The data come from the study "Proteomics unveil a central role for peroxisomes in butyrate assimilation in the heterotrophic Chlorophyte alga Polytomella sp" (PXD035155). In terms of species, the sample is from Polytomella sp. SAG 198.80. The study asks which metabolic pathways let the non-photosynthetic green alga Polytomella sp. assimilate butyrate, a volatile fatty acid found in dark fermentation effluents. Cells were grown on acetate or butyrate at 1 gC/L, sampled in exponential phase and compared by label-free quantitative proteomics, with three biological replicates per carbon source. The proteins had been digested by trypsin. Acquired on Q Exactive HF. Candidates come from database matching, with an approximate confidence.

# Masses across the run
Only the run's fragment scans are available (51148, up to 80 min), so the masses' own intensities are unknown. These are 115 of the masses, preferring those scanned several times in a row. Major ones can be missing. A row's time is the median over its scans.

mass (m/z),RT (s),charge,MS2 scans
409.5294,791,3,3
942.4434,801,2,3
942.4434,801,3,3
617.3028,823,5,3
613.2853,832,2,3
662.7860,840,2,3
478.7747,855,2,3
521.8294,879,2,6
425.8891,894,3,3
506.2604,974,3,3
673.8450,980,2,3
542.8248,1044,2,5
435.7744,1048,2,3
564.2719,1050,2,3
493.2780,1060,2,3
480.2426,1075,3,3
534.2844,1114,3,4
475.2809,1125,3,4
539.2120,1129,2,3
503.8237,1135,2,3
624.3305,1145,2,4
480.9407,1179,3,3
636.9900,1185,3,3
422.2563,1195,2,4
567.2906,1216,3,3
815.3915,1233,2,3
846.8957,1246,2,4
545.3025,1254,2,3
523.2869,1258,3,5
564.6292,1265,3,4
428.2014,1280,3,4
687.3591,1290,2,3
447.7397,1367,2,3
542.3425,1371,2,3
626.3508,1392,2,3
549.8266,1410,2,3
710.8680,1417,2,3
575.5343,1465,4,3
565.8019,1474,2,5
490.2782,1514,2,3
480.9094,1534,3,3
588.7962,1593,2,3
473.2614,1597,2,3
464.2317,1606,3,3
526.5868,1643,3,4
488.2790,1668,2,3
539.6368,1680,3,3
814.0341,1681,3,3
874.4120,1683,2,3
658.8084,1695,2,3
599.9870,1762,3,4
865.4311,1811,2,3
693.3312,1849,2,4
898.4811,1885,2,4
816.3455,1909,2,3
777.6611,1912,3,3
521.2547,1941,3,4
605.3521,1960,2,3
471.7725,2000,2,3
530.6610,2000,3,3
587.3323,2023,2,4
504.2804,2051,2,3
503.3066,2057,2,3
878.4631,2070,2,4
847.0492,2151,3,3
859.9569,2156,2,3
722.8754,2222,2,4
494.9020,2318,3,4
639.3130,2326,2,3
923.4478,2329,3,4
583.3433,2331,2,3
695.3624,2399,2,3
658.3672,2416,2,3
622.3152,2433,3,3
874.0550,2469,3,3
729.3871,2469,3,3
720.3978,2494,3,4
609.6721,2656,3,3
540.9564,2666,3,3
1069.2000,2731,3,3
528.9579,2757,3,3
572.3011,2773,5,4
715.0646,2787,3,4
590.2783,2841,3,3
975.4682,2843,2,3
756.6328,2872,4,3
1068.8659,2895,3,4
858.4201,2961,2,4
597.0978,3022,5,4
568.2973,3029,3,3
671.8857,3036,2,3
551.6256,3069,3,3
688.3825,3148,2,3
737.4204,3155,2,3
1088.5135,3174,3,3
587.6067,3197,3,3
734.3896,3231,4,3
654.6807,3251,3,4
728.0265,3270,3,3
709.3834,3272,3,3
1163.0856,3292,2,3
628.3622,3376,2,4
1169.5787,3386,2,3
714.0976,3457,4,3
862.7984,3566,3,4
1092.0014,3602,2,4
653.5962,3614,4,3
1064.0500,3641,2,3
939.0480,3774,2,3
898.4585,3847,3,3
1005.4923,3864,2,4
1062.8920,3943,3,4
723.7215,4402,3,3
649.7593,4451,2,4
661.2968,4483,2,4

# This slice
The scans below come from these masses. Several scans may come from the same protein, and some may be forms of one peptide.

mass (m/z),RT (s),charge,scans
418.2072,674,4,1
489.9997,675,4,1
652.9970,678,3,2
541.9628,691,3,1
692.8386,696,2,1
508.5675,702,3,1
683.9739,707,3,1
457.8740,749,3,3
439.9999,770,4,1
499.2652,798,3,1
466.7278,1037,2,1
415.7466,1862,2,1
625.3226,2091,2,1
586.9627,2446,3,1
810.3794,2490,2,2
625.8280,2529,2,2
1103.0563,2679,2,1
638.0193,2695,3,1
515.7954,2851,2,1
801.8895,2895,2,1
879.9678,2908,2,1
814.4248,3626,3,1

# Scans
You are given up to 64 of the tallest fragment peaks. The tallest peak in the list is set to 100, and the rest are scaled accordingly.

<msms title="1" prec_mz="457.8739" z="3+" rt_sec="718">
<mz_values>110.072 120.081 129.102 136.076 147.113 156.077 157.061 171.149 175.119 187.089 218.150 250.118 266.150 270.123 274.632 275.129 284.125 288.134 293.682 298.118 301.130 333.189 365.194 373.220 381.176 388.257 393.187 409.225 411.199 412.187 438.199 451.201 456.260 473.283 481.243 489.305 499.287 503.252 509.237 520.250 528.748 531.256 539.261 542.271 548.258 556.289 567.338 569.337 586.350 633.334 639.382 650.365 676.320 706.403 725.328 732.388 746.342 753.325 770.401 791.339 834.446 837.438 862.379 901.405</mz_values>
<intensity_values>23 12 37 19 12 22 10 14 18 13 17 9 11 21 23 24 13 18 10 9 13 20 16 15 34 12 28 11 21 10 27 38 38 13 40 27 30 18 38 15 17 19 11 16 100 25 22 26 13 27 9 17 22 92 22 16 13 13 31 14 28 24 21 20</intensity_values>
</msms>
Fragment annotation:
m/z 156.077: y1 +H
m/z 451.201: y4 +ASH
m/z 548.258: y5 +P
m/z 274.632: y5²⁺
m/z 676.320: y7 +GA
m/z 791.339: y8 +D
m/z 862.379: y9 +A
m/z 528.748: y11²⁺ +PP
m/z 753.325: b7
m/z 298.118: b2-H2O
m/z 288.134: a2
m/z 725.328: a7
m/z 266.150: internal PPA
m/z 284.125: internal PAD
m/z 381.176: internal PPAD
m/z 393.187: internal PASH
m/z 438.199: internal PPADG
m/z 509.237: internal PPADGA
m/z 110.072: imm H
Ranking:
- EWPPADGAPASHH (confidence 0.99)
From: Uncharacterized protein (PPAR00522_LOCUS7247, A0A7S0YDU0, Polytomella parva)

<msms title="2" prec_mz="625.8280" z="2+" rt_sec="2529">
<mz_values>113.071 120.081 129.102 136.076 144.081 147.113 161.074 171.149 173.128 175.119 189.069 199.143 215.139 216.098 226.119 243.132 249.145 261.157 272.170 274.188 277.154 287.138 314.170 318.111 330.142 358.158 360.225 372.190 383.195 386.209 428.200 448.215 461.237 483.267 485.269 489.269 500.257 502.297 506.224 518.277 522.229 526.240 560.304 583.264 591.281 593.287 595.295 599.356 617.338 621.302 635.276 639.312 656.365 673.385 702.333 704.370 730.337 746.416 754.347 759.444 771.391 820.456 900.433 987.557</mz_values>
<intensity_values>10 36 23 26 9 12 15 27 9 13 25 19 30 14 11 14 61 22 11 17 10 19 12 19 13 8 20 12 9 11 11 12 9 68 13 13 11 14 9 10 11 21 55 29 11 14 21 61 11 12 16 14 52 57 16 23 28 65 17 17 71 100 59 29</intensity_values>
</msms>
Fragment annotation:
m/z 147.113: y1 +K
m/z 261.157: y2 +N
m/z 360.225: y3 +V
m/z 489.269: y4 +E
m/z 560.304: y5 +A
m/z 673.385: y6 +L
m/z 820.456: y7 +F
m/z 189.069: b2 +GM
m/z 318.111: b3 +E
m/z 129.102: y1-H2O
m/z 656.365: y6-NH3
m/z 161.074: a2
m/z 314.170: internal LAE
m/z 461.237: internal FLAE
m/z 120.081: imm F
Ranking:
- GMELFLAEVNK (confidence 0.99)
From: Uncharacterized protein (PPAR00522_LOCUS11020, A0A7S0YG91, Polytomella parva)

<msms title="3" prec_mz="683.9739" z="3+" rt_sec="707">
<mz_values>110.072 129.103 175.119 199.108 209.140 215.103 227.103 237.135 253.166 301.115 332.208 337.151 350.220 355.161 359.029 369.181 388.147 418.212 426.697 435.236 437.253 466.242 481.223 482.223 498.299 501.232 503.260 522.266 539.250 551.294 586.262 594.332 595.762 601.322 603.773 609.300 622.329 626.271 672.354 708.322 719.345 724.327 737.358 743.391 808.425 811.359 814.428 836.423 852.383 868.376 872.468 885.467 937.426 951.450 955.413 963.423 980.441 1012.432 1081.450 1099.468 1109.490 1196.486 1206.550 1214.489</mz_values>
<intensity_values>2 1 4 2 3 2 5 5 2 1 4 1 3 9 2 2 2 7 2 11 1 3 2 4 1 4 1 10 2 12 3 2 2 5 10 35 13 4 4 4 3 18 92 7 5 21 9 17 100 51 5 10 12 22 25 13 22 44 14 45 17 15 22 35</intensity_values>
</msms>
Fragment annotation:
m/z 175.119: y1 +R
m/z 435.236: y3 +PY
m/z 522.266: y4 +S
m/z 609.300: y5 +S
m/z 724.327: y6 +D
m/z 811.359: y7 +S
m/z 868.376: y8 +G
m/z 955.413: y9 +S
m/z 1012.432: y10 +G
m/z 1099.468: y11 +S
m/z 1214.489: y12 +D
m/z 237.135: b2 +HV
m/z 350.220: b3 +L
m/z 437.253: b4 +S
m/z 551.294: b6 +GG
m/z 622.329: b7 +A
m/z 737.358: b8 +D
m/z 369.181: b8²⁺
m/z 836.423: b9 +V
m/z 951.450: b10 +D
m/z 418.212: y3-NH3
m/z 1081.450: y11-H2O
m/z 1196.486: y12-H2O
m/z 332.208: b3-H2O
m/z 719.345: b8-H2O
m/z 539.250: b12-H2O²⁺
m/z 209.140: a2
m/z 594.332: a7
m/z 215.103: internal DV
m/z 301.115: internal GGAD
m/z 110.072: imm H
Ranking:
- HVLSGGADVDSGSGSDSSPYR (confidence 0.99)
From: Uncharacterized protein (PPAR00522_LOCUS11020, A0A7S0YG91, Polytomella parva)

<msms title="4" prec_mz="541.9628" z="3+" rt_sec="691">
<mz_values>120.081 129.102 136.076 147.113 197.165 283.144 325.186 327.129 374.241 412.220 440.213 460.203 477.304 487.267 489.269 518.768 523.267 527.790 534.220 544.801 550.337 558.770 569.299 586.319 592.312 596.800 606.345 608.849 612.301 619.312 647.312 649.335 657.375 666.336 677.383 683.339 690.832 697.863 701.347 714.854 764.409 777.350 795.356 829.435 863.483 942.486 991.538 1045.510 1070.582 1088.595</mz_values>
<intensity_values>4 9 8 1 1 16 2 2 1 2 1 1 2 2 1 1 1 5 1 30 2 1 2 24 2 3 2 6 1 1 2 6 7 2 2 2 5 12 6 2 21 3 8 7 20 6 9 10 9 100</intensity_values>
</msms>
Fragment annotation:
m/z 147.113: y1 +K
m/z 477.304: y4 +TTK
m/z 606.345: y5 +E
m/z 677.383: y6 +A
m/z 764.409: y7 +S
m/z 863.483: y8 +V
m/z 991.538: y9 +Q
m/z 1088.595: y10 +P
m/z 544.801: y10²⁺
m/z 608.849: y11²⁺ +K
m/z 657.375: y12²⁺ +P
m/z 129.102: y1-H2O
m/z 487.267: y9-H2O²⁺
m/z 1070.582: y10-H2O
m/z 666.336: b12-H2O²⁺
m/z 283.144: a2
m/z 325.186: internal PQV
m/z 412.220: internal PQVS
m/z 550.337: internal PKPQV
m/z 612.301: internal PQVSAE
m/z 120.081: imm F
m/z 136.076: imm Y
Ranking:
- YFPKPQVSAETTKK (confidence 0.99)
From: Uncharacterized protein (PPAR00522_LOCUS7247, A0A7S0YDU0, Polytomella parva)

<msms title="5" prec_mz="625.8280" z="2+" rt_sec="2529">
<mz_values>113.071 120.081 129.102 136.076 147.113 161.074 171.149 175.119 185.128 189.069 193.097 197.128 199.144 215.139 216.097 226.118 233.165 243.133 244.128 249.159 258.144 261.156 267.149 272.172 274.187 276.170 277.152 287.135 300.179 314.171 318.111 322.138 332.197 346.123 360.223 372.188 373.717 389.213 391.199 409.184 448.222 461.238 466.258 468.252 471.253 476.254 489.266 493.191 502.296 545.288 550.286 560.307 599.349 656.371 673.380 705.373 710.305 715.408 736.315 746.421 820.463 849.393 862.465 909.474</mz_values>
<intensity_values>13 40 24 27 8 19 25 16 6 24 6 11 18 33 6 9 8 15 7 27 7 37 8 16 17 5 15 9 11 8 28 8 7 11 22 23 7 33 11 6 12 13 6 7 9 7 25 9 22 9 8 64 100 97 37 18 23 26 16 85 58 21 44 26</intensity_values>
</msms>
Same precursor as scan 2 and at about the same time. Shared peaks include that scan's b3, y1, y2, y3, y4, y5, y6 and y7.
Fragment annotation:
m/z 147.113: y1 +K
m/z 261.156: y2 +N
m/z 360.223: y3 +V
m/z 489.266: y4 +E
m/z 560.307: y5 +A
m/z 673.380: y6 +L
m/z 820.463: y7 +F
m/z 189.069: b2 +GM
m/z 318.111: b3 +E
m/z 129.102: y1-H2O
m/z 244.128: y2-NH3
m/z 471.253: y4-H2O
m/z 161.074: a2
m/z 314.171: internal LAE
m/z 332.197: internal FLA
m/z 461.238: internal FLAE
m/z 120.081: imm F
Ranking:
- GMELFLAEVNK (confidence 0.99)
From: Uncharacterized protein (PPAR00522_LOCUS11020, A0A7S0YG91, Polytomella parva)

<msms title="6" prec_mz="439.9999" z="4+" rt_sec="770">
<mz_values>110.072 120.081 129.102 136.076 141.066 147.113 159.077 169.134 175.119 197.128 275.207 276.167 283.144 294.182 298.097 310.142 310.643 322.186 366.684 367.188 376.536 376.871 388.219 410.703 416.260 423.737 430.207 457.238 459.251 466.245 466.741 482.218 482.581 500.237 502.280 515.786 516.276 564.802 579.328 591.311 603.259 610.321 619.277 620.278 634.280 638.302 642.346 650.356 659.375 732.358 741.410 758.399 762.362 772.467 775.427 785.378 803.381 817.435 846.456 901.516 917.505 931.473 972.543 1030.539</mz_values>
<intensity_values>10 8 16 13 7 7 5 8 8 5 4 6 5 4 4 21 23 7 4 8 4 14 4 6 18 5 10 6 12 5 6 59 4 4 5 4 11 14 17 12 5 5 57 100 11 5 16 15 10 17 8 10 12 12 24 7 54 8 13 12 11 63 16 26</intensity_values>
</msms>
Fragment annotation:
m/z 147.113: y1 +K
m/z 275.207: y2 +K
m/z 367.188: y6²⁺
m/z 846.456: y7 +L
m/z 423.737: y7²⁺
m/z 917.505: y8 +A
m/z 459.251: y8²⁺
m/z 741.410: b14²⁺
m/z 129.102: y1-H2O
m/z 516.276: y4-NH3
Ranking:
- LVEVAAQKALEAEEKK via the M+1 peak (confidence 0.30)
- anything else (confidence 0.70)
From: Uncharacterized protein (PPAR00522_LOCUS15349, A0A7S0VA47, Polytomella parva), if the peptide is right

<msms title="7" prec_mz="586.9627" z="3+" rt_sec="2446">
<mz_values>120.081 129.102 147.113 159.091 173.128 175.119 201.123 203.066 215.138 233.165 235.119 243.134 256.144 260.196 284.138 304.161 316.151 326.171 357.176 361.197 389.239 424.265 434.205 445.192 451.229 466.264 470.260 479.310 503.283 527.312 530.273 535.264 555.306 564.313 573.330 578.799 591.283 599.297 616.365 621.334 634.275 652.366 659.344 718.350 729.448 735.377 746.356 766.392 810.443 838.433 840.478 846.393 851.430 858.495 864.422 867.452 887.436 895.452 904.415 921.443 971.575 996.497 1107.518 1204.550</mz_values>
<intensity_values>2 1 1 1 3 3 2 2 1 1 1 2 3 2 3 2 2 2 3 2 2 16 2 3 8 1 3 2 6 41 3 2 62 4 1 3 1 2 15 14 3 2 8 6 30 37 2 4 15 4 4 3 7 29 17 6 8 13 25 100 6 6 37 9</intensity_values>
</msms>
Fragment annotation:
m/z 175.119: y1 +R
m/z 304.161: y2 +E
m/z 451.229: y3 +F
m/z 564.313: y4 +L
m/z 621.334: y5 +G
m/z 735.377: y6 +N
m/z 864.422: y7 +E
m/z 921.443: y8 +G
m/z 1107.518: y9 +W
m/z 424.265: b4
m/z 555.306: b5 +M
m/z 838.433: b7 +PW
m/z 895.452: b8 +G
m/z 434.205: y3-NH3
m/z 718.350: y6-NH3
m/z 904.415: y8-NH3
m/z 527.312: a5
m/z 810.443: a7
m/z 256.144: internal PW-CO
m/z 284.138: internal PW
m/z 120.081: imm F
m/z 159.091: imm W
Ranking:
- RLPGMPWGENGLFER (confidence 0.99)
From: Uncharacterized protein (PPAR00522_LOCUS7247, A0A7S0YDU0, Polytomella parva)

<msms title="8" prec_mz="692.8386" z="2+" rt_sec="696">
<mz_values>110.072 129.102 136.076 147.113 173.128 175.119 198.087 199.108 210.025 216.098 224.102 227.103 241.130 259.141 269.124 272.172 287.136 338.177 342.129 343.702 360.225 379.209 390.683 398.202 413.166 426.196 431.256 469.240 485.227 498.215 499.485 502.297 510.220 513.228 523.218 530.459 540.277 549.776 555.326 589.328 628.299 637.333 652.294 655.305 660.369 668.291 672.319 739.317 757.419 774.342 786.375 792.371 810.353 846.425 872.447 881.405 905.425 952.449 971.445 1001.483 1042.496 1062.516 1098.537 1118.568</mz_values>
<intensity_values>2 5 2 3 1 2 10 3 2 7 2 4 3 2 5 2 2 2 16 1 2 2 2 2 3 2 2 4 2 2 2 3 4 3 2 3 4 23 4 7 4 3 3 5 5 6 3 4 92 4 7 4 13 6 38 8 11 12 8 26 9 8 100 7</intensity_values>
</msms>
Fragment annotation:
m/z 147.113: y1 +K
m/z 360.225: y4 +AAA
m/z 431.256: y5 +A
m/z 502.297: y6 +A
m/z 589.328: y7 +S
m/z 660.369: y8 +A
m/z 757.419: y9 +P
m/z 379.209: y9²⁺
m/z 872.447: y10 +D
m/z 1001.483: y11 +E
m/z 1098.537: y12 +P
m/z 549.776: y12²⁺
m/z 216.098: b3 +AGS
m/z 287.136: b4 +A
m/z 513.228: b6 +PE
m/z 129.102: y1-H2O
m/z 198.087: b3-H2O
m/z 269.124: b4-H2O
m/z 259.141: a4
m/z 199.108: internal PE-CO
m/z 227.103: internal PE
m/z 342.129: internal PED
m/z 398.202: internal PASAA
m/z 413.166: internal APED
m/z 469.240: internal PASAAA
m/z 510.220: internal PEDPA
Ranking:
- AGSAPEDPASAAAAAK (confidence 0.99)
From: Uncharacterized protein (PPAR00522_LOCUS11020, A0A7S0YG91, Polytomella parva)

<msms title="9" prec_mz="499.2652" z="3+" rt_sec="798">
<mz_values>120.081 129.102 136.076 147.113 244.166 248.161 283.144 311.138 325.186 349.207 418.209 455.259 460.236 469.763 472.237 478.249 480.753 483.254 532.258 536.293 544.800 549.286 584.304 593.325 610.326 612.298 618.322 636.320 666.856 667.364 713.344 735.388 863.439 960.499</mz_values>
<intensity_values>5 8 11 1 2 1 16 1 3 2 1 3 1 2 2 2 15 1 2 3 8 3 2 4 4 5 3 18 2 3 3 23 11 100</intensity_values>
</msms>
Against scan 4, the neutral mass is about 128.09 Da lighter. Recurring here: that scan's y1. Shifted by that mass: scan 4's y4 to 349.207 (y3 here), y5 to 478.249 (y4 here), y6 to 549.286 (y5 here), y7 to 636.320 (y6 here), y8 to 735.388 (y7 here).
Fragment annotation:
m/z 147.113: y1 +K
m/z 248.161: y2 +T
m/z 349.207: y3 +T
m/z 478.249: y4 +E
m/z 549.286: y5 +A
m/z 636.320: y6 +S
m/z 735.388: y7 +V
m/z 863.439: y8 +Q
m/z 960.499: y9 +P
m/z 480.753: y9²⁺
m/z 544.800: y10²⁺ +K
m/z 593.325: y11²⁺ +P
m/z 666.856: y12²⁺ +F
m/z 311.138: b2 +YF
m/z 536.293: b4 +PK
m/z 129.102: y1-H2O
m/z 460.236: y4-H2O
m/z 532.258: y5-NH3
m/z 472.237: y9-NH3²⁺
m/z 283.144: a2
m/z 325.186: internal PQV
m/z 483.254: internal PQVSA
m/z 612.298: internal PQVSAE
m/z 120.081: imm F
m/z 136.076: imm Y
Ranking:
- YFPKPQVSAETTK (confidence 0.99)
From: Uncharacterized protein (PPAR00522_LOCUS7247, A0A7S0YDU0, Polytomella parva)

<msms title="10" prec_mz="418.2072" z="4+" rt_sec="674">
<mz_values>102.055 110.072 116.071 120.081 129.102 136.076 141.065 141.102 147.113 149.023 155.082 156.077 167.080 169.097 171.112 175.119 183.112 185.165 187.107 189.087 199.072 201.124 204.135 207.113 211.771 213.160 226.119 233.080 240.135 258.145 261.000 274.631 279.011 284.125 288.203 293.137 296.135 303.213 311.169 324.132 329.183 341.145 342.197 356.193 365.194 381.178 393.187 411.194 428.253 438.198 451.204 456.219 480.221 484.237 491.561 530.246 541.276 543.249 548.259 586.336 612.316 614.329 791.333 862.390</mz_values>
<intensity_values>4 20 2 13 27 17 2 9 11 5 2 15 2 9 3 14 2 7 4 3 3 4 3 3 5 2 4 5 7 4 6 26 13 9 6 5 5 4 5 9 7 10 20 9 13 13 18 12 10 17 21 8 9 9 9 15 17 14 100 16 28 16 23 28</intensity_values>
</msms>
Compared with scan 1, the neutral mass is about 298.20 Da heavier. The peaks in common include that scan's y1, y4, y5, y5²⁺, y8 and y9.
Fragment annotation:
m/z 156.077: y1 +H
m/z 293.137: y2 +H
m/z 451.204: y4 +AS
m/z 548.259: y5 +P
m/z 274.631: y5²⁺
m/z 791.333: y8 +DGA
m/z 862.390: y9 +A
m/z 480.221: y10²⁺ +P
m/z 171.112: b2 +VA
m/z 428.253: b4 +KE
m/z 614.329: b5 +W
m/z 356.193: b6²⁺ +P
m/z 530.246: y5-H2O
m/z 141.102: b3-H2O²⁺
m/z 586.336: a5
m/z 169.097: internal PA
m/z 226.119: internal GAP
m/z 240.135: internal APA
m/z 258.145: internal KE
m/z 284.125: internal PAD
m/z 296.135: internal ASH
m/z 311.169: internal AKE-H2O
m/z 329.183: internal AKE
m/z 341.145: internal PADG
m/z 381.178: internal PPAD
m/z 393.187: internal PASH
m/z 438.198: internal PPADG
m/z 541.276: internal KEWP
m/z 102.055: imm E
m/z 110.072: imm H
Ranking:
- VAKEWPPADGAPASHH (confidence 0.99)
From: Uncharacterized protein (PPAR00522_LOCUS7247, A0A7S0YDU0, Polytomella parva)

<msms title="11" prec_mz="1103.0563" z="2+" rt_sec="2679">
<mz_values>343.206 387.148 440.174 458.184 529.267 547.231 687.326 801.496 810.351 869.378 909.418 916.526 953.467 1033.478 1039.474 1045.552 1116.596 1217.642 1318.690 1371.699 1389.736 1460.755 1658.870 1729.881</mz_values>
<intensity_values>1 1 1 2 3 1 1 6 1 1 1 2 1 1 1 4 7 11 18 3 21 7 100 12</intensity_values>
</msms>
Fragment annotation:
m/z 343.206: y3 +APR
m/z 801.496: y7
m/z 916.526: y8 +D
m/z 1045.552: y9 +E
m/z 1116.596: y10 +A
m/z 1217.642: y11 +T
m/z 1318.690: y12 +T
m/z 1389.736: y13 +A
m/z 1460.755: y14 +A
m/z 1658.870: y16 +PT
m/z 1729.881: y17 +A
m/z 547.231: b6
m/z 1371.699: y13-H2O
m/z 387.148: b4-H2O
m/z 458.184: b5-H2O
m/z 869.378: b10-H2O
Ranking:
- DTSTAAPTAATTAEDIFVVAPR (confidence 0.99)
From: Uncharacterized protein (PPAR00522_LOCUS15349, A0A7S0VA47, Polytomella parva)

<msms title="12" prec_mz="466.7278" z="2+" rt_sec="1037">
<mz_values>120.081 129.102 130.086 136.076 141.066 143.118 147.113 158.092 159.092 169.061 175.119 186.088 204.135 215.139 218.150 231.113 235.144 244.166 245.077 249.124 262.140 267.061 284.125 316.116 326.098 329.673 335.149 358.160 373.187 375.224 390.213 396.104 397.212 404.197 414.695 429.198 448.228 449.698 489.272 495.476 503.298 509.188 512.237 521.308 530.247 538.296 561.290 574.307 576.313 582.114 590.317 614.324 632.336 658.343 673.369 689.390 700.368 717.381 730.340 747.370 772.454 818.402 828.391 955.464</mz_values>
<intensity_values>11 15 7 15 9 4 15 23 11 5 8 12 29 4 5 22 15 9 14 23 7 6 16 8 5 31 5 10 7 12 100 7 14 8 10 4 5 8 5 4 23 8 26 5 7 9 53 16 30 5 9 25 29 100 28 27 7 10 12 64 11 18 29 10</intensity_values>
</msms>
Fragment annotation:
m/z 147.113: y1 +K
m/z 204.135: y2 +G
m/z 390.213: y3 +W
m/z 503.298: y4 +I
m/z 632.336: y5 +E
m/z 747.370: y6 +D
m/z 818.402: y7 +A
m/z 186.088: b2 +NA
m/z 129.102: y1-H2O
m/z 130.086: y1-NH3
m/z 373.187: y3-NH3
m/z 614.324: y5-H2O
m/z 730.340: y6-NH3
m/z 169.061: b2-NH3
m/z 158.092: a2
m/z 316.116: internal ADE
m/z 358.160: internal DEI
m/z 429.198: internal ADEI
m/z 159.092: imm W
Ranking:
- NADEIWGK (confidence 0.99)
From: Uncharacterized protein (PPAR00522_LOCUS7247, A0A7S0YDU0, Polytomella parva)

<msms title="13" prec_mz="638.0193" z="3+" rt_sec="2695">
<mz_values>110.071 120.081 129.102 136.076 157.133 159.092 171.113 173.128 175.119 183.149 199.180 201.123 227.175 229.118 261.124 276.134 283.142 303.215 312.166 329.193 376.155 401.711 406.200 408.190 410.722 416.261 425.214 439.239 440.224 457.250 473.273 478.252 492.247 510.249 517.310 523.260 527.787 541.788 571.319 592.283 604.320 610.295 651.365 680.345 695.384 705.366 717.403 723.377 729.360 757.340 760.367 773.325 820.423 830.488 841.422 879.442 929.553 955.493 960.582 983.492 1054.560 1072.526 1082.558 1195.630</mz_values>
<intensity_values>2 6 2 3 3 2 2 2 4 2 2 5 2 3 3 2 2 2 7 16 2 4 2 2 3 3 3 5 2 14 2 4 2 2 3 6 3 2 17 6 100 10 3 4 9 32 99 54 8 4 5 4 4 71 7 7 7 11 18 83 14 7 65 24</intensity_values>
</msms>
Fragment annotation:
m/z 175.119: y1 +R
m/z 329.193: y3 +PG
m/z 457.250: y4 +Q
m/z 604.320: y5 +F
m/z 717.403: y6 +I
m/z 830.488: y7 +I
m/z 929.553: y8 +V
m/z 523.260: b5
m/z 610.295: b6 +S
m/z 723.377: b7 +L
m/z 820.423: b8 +P
m/z 410.722: b8²⁺
m/z 983.492: b9 +Y
m/z 492.247: b9²⁺
m/z 1082.558: b10 +V
m/z 541.788: b10²⁺
m/z 1195.630: b11 +I
m/z 312.166: y3-NH3
m/z 439.239: y4-H2O
m/z 440.224: y4-NH3
m/z 592.283: b6-H2O
m/z 705.366: b7-H2O
m/z 401.711: b8-H2O²⁺
m/z 695.384: a7
m/z 955.493: a9
m/z 1054.560: a10
m/z 171.113: internal GI
m/z 173.128: internal SL-CO
m/z 199.180: internal II-CO
m/z 201.123: internal SL
m/z 227.175: internal II
m/z 261.124: internal PY
m/z 276.134: internal FQ
m/z 473.273: internal LPYV
m/z 110.071: imm H
m/z 120.081: imm F
m/z 136.076: imm Y
Ranking:
- SQGIHSLPYVIIFQPGR (confidence 0.99)
From: Thioredoxin domain-containing protein (PPAR00522_LOCUS5317, A0A7S0UQ79, Polytomella parva)

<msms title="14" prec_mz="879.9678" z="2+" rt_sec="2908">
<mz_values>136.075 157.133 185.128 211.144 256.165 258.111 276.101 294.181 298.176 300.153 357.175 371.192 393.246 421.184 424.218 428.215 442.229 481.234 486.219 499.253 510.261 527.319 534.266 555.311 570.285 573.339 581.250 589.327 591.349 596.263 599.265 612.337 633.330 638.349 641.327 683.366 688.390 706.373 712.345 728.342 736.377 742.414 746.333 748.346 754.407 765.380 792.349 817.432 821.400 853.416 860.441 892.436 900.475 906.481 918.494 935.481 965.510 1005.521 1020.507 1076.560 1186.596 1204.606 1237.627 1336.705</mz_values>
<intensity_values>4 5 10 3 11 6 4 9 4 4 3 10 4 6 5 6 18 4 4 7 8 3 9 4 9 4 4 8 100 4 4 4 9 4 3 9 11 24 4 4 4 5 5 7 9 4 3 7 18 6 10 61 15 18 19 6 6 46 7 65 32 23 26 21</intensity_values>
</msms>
Fragment annotation:
m/z 294.181: y2 +FK
m/z 393.246: y3 +V
m/z 591.349: y5 +PT
m/z 706.373: y6 +D
m/z 821.400: y7 +D
m/z 892.436: y8 +A
m/z 1005.521: y9 +I
m/z 1076.560: y10 +A
m/z 1204.606: y11 +Q
m/z 185.128: b2 +AL
m/z 256.165: b3 +A
m/z 442.229: b5 +AD
m/z 555.311: b6 +L
m/z 683.366: b7 +Q
m/z 754.407: b8 +A
m/z 573.339: y5-H2O
m/z 1186.596: y11-H2O
m/z 424.218: b5-H2O
m/z 157.133: a2
m/z 527.319: a6
m/z 298.176: internal PTV
m/z 300.153: internal ADL
m/z 357.175: internal DLQ
m/z 371.192: internal LAAD
m/z 428.215: internal ADLQ
Ranking:
- ALAADLQAIADDPTVFK (confidence 0.98)
From: Uncharacterized protein (PPAR00522_LOCUS15349, A0A7S0VA47, Polytomella parva)

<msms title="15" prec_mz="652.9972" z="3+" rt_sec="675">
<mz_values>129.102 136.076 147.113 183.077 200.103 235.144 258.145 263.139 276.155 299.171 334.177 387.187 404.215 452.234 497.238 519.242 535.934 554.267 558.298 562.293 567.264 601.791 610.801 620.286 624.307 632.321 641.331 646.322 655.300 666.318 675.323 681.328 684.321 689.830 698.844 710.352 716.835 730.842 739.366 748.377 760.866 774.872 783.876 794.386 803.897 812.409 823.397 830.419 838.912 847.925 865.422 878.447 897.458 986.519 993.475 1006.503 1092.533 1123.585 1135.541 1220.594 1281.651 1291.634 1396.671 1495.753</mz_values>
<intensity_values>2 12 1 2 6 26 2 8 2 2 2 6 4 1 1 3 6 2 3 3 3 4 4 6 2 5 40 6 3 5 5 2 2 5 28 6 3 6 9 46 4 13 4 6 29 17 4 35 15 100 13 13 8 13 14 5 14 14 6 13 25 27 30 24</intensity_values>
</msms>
Fragment annotation:
m/z 147.113: y1 +K
m/z 276.155: y2 +E
m/z 404.215: y3 +Q
m/z 519.242: y4 +D
m/z 620.286: y5 +T
m/z 830.419: y7 +PL
m/z 986.519: y8 +R
m/z 1123.585: y9 +H
m/z 562.293: y9²⁺
m/z 1281.651: y11 +GT
m/z 641.331: y11²⁺
m/z 1396.671: y12 +D
m/z 698.844: y12²⁺
m/z 1495.753: y13 +V
m/z 748.377: y13²⁺
m/z 812.409: y14²⁺ +Q
m/z 847.925: y15²⁺ +A
m/z 897.458: y16²⁺ +V
m/z 263.139: b2 +YV
m/z 334.177: b3 +A
m/z 129.102: y1-H2O
m/z 258.145: y2-H2O
m/z 387.187: y3-NH3
m/z 632.321: y11-H2O²⁺
m/z 689.830: y12-H2O²⁺
m/z 739.366: y13-H2O²⁺
m/z 803.897: y14-NH3²⁺
m/z 838.912: y15-H2O²⁺
m/z 235.144: a2
m/z 200.103: internal AQ
m/z 299.171: internal VAQ
m/z 452.234: internal GTHR
m/z 684.321: internal PLTDQE
m/z 136.076: imm Y
Ranking:
- YVAQVDGTHRPLTDQEK (confidence 0.99)
From: Uncharacterized protein (PPAR00522_LOCUS15349, A0A7S0VA47, Polytomella parva)

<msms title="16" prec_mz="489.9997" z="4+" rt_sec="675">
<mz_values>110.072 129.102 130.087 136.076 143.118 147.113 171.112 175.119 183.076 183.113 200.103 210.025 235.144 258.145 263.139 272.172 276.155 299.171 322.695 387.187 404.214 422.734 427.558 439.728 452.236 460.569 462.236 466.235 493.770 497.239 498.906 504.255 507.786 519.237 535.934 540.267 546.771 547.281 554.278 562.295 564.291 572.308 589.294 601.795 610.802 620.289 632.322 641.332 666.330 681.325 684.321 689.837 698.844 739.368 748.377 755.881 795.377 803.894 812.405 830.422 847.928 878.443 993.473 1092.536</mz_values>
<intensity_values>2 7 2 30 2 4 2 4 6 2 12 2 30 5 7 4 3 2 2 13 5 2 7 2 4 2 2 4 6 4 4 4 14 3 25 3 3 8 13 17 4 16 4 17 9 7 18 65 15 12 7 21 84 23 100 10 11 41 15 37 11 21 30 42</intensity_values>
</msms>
Same neutral mass as scan 15, at another charge and at about the same time. The peaks in common include that scan's y5, y7, y9²⁺, y11²⁺, y12²⁺, y13²⁺, y14²⁺ and y15²⁺.
Fragment annotation:
m/z 147.113: y1 +K
m/z 276.155: y2 +E
m/z 404.214: y3 +Q
m/z 519.237: y4 +D
m/z 620.289: y5 +T
m/z 830.422: y7 +PL
m/z 493.770: y8²⁺ +R
m/z 562.295: y9²⁺ +H
m/z 641.332: y11²⁺ +GT
m/z 698.844: y12²⁺ +D
m/z 466.235: y12³⁺
m/z 748.377: y13²⁺ +V
m/z 812.405: y14²⁺ +Q
m/z 847.928: y15²⁺ +A
m/z 263.139: b2 +YV
m/z 462.236: b4 +AQ
m/z 564.291: b10²⁺
m/z 129.102: y1-H2O
m/z 130.087: y1-NH3
m/z 258.145: y2-H2O
m/z 387.187: y3-NH3
m/z 632.322: y11-H2O²⁺
m/z 689.837: y12-H2O²⁺
m/z 739.368: y13-H2O²⁺
m/z 803.894: y14-NH3²⁺
m/z 235.144: a2
m/z 143.118: internal VA-CO
m/z 171.112: internal VA
m/z 200.103: internal AQ
m/z 299.171: internal VAQ
m/z 452.236: internal GTHR
m/z 684.321: internal PLTDQE
m/z 110.072: imm H
m/z 136.076: imm Y
Ranking:
- YVAQVDGTHRPLTDQEK (confidence 0.99)
From: Uncharacterized protein (PPAR00522_LOCUS15349, A0A7S0VA47, Polytomella parva)

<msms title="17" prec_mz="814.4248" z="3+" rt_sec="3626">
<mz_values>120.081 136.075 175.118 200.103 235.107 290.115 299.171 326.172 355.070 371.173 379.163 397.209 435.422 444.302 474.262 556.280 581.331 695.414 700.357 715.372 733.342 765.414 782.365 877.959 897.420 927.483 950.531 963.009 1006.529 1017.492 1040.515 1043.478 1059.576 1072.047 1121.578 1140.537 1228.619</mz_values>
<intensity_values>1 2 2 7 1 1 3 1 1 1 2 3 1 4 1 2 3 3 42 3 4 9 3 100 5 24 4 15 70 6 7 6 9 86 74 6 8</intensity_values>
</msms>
Fragment annotation:
m/z 175.118: y1 +R
m/z 444.302: y3 +LR
m/z 715.372: y13²⁺
m/z 877.959: y16²⁺ +PEV
m/z 927.483: y17²⁺ +V
m/z 963.009: y18²⁺ +A
m/z 1006.529: y19²⁺ +S
m/z 1072.047: y20²⁺ +M
m/z 1121.578: y21²⁺ +V
m/z 200.103: b2 +AQ
m/z 299.171: b3 +V
m/z 1228.619: y11-NH3
m/z 290.115: internal MSA
m/z 326.172: internal VPE
m/z 397.209: internal AVPE
Ranking:
- AQVMSAVPEVAIALNAMGEDLRR (confidence 0.90)
From: Uncharacterized protein (PPAR00522_LOCUS15349, A0A7S0VA47, Polytomella parva)

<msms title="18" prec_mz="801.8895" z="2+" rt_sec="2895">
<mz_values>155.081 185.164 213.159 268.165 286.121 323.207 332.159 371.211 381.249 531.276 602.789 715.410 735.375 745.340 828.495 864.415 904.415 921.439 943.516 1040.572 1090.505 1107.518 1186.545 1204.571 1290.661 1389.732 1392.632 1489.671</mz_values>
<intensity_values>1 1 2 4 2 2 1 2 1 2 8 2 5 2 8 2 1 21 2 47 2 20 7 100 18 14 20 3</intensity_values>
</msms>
Compared with scan 7, the neutral mass is about 156.10 Da lighter. Recurring here: that scan's y6, y7, y8 and y9. Moved by the same mass: scan 7's b4 to 268.165 (b3 here).
Fragment annotation:
m/z 735.375: y6
m/z 864.415: y7 +E
m/z 921.439: y8 +G
m/z 1107.518: y9 +W
m/z 1204.571: y10 +P
m/z 602.789: y10²⁺
m/z 1392.632: y12 +GM
m/z 1489.671: y13 +P
m/z 745.340: y13²⁺
m/z 268.165: b3 +LPG
m/z 904.415: y8-NH3
m/z 155.081: internal PG
m/z 286.121: internal PGM
Ranking:
- LPGMPWGENGLFER (confidence 0.99)
From: Uncharacterized protein (PPAR00522_LOCUS7247, A0A7S0YDU0, Polytomella parva)

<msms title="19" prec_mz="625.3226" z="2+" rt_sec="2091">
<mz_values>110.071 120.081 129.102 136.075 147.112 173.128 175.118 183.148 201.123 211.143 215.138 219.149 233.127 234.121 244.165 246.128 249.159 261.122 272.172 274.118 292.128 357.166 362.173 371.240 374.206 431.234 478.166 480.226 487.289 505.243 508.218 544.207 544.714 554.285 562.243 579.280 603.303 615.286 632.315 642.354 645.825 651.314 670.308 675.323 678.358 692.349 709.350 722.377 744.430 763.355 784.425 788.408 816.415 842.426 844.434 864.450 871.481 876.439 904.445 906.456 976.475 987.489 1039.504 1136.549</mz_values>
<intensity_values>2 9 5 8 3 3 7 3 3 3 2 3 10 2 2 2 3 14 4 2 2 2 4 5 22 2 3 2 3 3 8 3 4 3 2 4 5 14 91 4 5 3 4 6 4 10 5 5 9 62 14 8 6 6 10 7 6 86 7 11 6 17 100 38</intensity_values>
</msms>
Fragment annotation:
m/z 175.118: y1 +R
m/z 632.315: y5
m/z 763.355: y6 +M
m/z 876.439: y7 +L
m/z 1039.504: y8 +Y
m/z 1136.549: y9 +P
m/z 211.143: b2 +IP
m/z 374.206: b3 +Y
m/z 487.289: b4 +L
m/z 615.286: y5-NH3
m/z 183.148: a2
m/z 233.127: internal PY-CO
m/z 261.122: internal PY
m/z 505.243: internal PYLM
m/z 136.075: imm Y
Ranking:
- IPYLMPMTQR (confidence 0.99)
From: Uncharacterized protein (PPAR00522_LOCUS15349, A0A7S0VA47, Polytomella parva)

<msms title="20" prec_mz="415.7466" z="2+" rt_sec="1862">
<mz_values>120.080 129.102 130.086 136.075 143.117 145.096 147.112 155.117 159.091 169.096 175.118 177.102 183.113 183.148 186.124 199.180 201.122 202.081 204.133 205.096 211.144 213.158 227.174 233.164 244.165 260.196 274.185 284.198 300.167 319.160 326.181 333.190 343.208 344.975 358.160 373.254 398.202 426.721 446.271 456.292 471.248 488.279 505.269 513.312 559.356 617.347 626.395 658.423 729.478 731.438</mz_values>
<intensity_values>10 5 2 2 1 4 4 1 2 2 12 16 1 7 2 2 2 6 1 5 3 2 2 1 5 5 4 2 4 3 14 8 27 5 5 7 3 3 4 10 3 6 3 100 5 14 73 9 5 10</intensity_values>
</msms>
Fragment annotation:
m/z 175.118: y1 +R
m/z 343.208: y3 +PA
m/z 456.292: y4 +L
m/z 513.312: y5 +G
m/z 626.395: y6 +L
m/z 205.096: b2 +GF
m/z 326.181: y3-NH3
m/z 300.167: b3-H2O
m/z 177.102: a2
m/z 169.096: internal PA
m/z 183.148: internal LP-CO
m/z 211.144: internal LP
m/z 284.198: internal LGL
m/z 120.080: imm F
Ranking:
- GFLGLPAR (confidence 0.99)
From: Uncharacterized protein (PPAR00522_LOCUS15349, A0A7S0VA47, Polytomella parva)

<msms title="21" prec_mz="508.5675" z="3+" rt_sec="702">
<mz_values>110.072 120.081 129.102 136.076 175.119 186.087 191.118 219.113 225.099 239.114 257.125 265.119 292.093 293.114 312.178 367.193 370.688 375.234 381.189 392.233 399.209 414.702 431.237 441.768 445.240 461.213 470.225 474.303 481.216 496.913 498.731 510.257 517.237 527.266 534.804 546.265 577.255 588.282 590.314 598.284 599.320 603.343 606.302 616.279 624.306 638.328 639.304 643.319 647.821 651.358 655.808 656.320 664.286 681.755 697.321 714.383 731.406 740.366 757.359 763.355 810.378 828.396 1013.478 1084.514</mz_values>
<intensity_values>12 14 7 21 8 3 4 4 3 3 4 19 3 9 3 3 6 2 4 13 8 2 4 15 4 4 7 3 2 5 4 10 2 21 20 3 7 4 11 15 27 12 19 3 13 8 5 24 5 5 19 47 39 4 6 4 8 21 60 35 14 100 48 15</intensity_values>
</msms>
Fragment annotation:
m/z 175.119: y1 +R
m/z 312.178: y2 +H
m/z 399.209: y3 +S
m/z 527.266: y4 +Q
m/z 757.359: y6 +TE
m/z 828.396: y7 +A
m/z 414.702: y7²⁺
m/z 1013.478: y9 +GQ
m/z 1084.514: y10 +A
m/z 293.114: b2 +YE
m/z 498.731: y9-NH3²⁺
m/z 265.119: a2
m/z 186.087: internal GQ
m/z 191.118: internal FA-CO
m/z 219.113: internal FA
m/z 225.099: internal SH
m/z 257.125: internal AGQ
m/z 110.072: imm H
m/z 120.081: imm F
m/z 136.076: imm Y
Ranking:
- YEFAGQATEQSHR (confidence 0.99)
From: Uncharacterized protein (PPAR00522_LOCUS15349, A0A7S0VA47, Polytomella parva)

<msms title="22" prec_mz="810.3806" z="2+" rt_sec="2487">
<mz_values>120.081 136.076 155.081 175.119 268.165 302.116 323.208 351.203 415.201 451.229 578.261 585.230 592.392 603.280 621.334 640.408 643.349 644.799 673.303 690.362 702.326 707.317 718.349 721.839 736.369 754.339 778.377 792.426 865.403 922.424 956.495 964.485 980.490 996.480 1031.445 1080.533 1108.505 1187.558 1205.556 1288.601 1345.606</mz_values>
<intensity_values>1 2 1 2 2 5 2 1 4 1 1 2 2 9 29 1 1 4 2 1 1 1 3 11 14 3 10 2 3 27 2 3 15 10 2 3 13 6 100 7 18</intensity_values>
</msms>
Relative to scan 7, this peptide measures about 139.12 Da lighter. Recurring here: scan 7's y1, y3 and y5.
Fragment annotation:
m/z 175.119: y1 +R
m/z 451.229: y3 +FE
m/z 621.334: y5 +GL
m/z 865.403: y7 +EN[Deamidated]
m/z 922.424: y8 +G
m/z 1108.505: y9 +W
m/z 1205.556: y10 +P
m/z 603.280: y10²⁺
m/z 268.165: b3 +LPG
m/z 415.201: b4 +M[Oxidation]
m/z 718.349: y6-H2O
m/z 1288.601: y11-CH4SO
m/z 1345.606: y12-CH4SO
m/z 351.203: b4-CH4SO
m/z 778.377: p-CH4SO²⁺
m/z 155.081: internal PG
m/z 302.116: internal PGM[Oxidation]
m/z 585.230: internal PWGEN[Deamidated]
m/z 120.081: imm F
Ranking:
- LPGM[Oxidation]PWGEN[Deamidated]GLFER (confidence 0.98)
From: Uncharacterized protein (PPAR00522_LOCUS7247, A0A7S0YDU0, Polytomella parva)

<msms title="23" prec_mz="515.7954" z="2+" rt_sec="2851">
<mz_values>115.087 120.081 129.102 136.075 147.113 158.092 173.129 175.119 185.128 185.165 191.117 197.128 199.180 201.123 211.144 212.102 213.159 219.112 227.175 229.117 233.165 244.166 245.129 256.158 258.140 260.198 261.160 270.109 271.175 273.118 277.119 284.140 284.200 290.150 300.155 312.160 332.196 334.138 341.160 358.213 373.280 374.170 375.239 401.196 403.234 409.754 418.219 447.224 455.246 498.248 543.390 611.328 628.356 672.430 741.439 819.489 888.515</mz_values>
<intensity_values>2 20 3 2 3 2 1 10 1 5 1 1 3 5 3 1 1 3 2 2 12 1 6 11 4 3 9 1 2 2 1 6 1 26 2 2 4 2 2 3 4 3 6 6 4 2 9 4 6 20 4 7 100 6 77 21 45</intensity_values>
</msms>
Fragment annotation: no ion series assigned
Ranking: none found

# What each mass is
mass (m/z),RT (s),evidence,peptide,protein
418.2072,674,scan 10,VAKEWPPADGAPASHH,Uncharacterized protein (A0A7S0YDU0)
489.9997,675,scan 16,YVAQVDGTHRPLTDQEK,Uncharacterized protein (A0A7S0VA47)
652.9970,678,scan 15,YVAQVDGTHRPLTDQEK,Uncharacterized protein (A0A7S0VA47)
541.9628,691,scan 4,YFPKPQVSAETTKK,Uncharacterized protein (A0A7S0YDU0)
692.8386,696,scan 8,AGSAPEDPASAAAAAK,Uncharacterized protein (A0A7S0YG91)
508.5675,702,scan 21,YEFAGQATEQSHR,Uncharacterized protein (A0A7S0VA47)
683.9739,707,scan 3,HVLSGGADVDSGSGSDSSPYR,Uncharacterized protein (A0A7S0YG91)
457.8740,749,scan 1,EWPPADGAPASHH,Uncharacterized protein (A0A7S0YDU0)
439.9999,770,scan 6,LVEVAAQKALEAEEKK via the M+1 peak (only a guess),"Uncharacterized protein (A0A7S0VA47), if the peptide is right"
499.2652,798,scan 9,YFPKPQVSAETTK,Uncharacterized protein (A0A7S0YDU0)
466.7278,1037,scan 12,NADEIWGK,Uncharacterized protein (A0A7S0YDU0)
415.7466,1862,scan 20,GFLGLPAR,Uncharacterized protein (A0A7S0VA47)
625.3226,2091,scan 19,IPYLMPMTQR,Uncharacterized protein (A0A7S0VA47)
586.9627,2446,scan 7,RLPGMPWGENGLFER,Uncharacterized protein (A0A7S0YDU0)
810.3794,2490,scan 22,LPGM[Oxidation]PWGEN[Deamidated]GLFER,Uncharacterized protein (A0A7S0YDU0)
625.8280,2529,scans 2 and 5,GMELFLAEVNK,Uncharacterized protein (A0A7S0YG91)
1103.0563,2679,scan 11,DTSTAAPTAATTAEDIFVVAPR,Uncharacterized protein (A0A7S0VA47)
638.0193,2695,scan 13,SQGIHSLPYVIIFQPGR,Thioredoxin domain-containing protein (A0A7S0UQ79)
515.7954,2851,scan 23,unlabelled,-
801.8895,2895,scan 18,LPGMPWGENGLFER,Uncharacterized protein (A0A7S0YDU0)
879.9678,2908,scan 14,ALAADLQAIADDPTVFK,Uncharacterized protein (A0A7S0VA47)
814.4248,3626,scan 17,AQVMSAVPEVAIALNAMGEDLRR,Uncharacterized protein (A0A7S0VA47)

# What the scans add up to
- Scans 1, 4, 7, 9, 10, 12, 18 and 22: 7 peptides of Uncharacterized protein (PPAR00522_LOCUS7247, A0A7S0YDU0, Polytomella parva). These scans cover residues 25-46, 92-106 and 110-125 of its 125 residues.
- Scans 2, 3, 5 and 8: 3 peptides of Uncharacterized protein (PPAR00522_LOCUS11020, A0A7S0YG91, Polytomella parva). These scans cover residues 136-146, 206-226 and 365-380 of its 629 residues.
- Scans 11, 14, 15, 16, 17, 19, 20 and 21: 7 peptides of Uncharacterized protein (PPAR00522_LOCUS15349, A0A7S0VA47, Polytomella parva). These scans cover residues 102-114, 219-240, 381-405, 408-430, 805-821 and 833-842 of its 847 residues. Scan 6 may belong here too.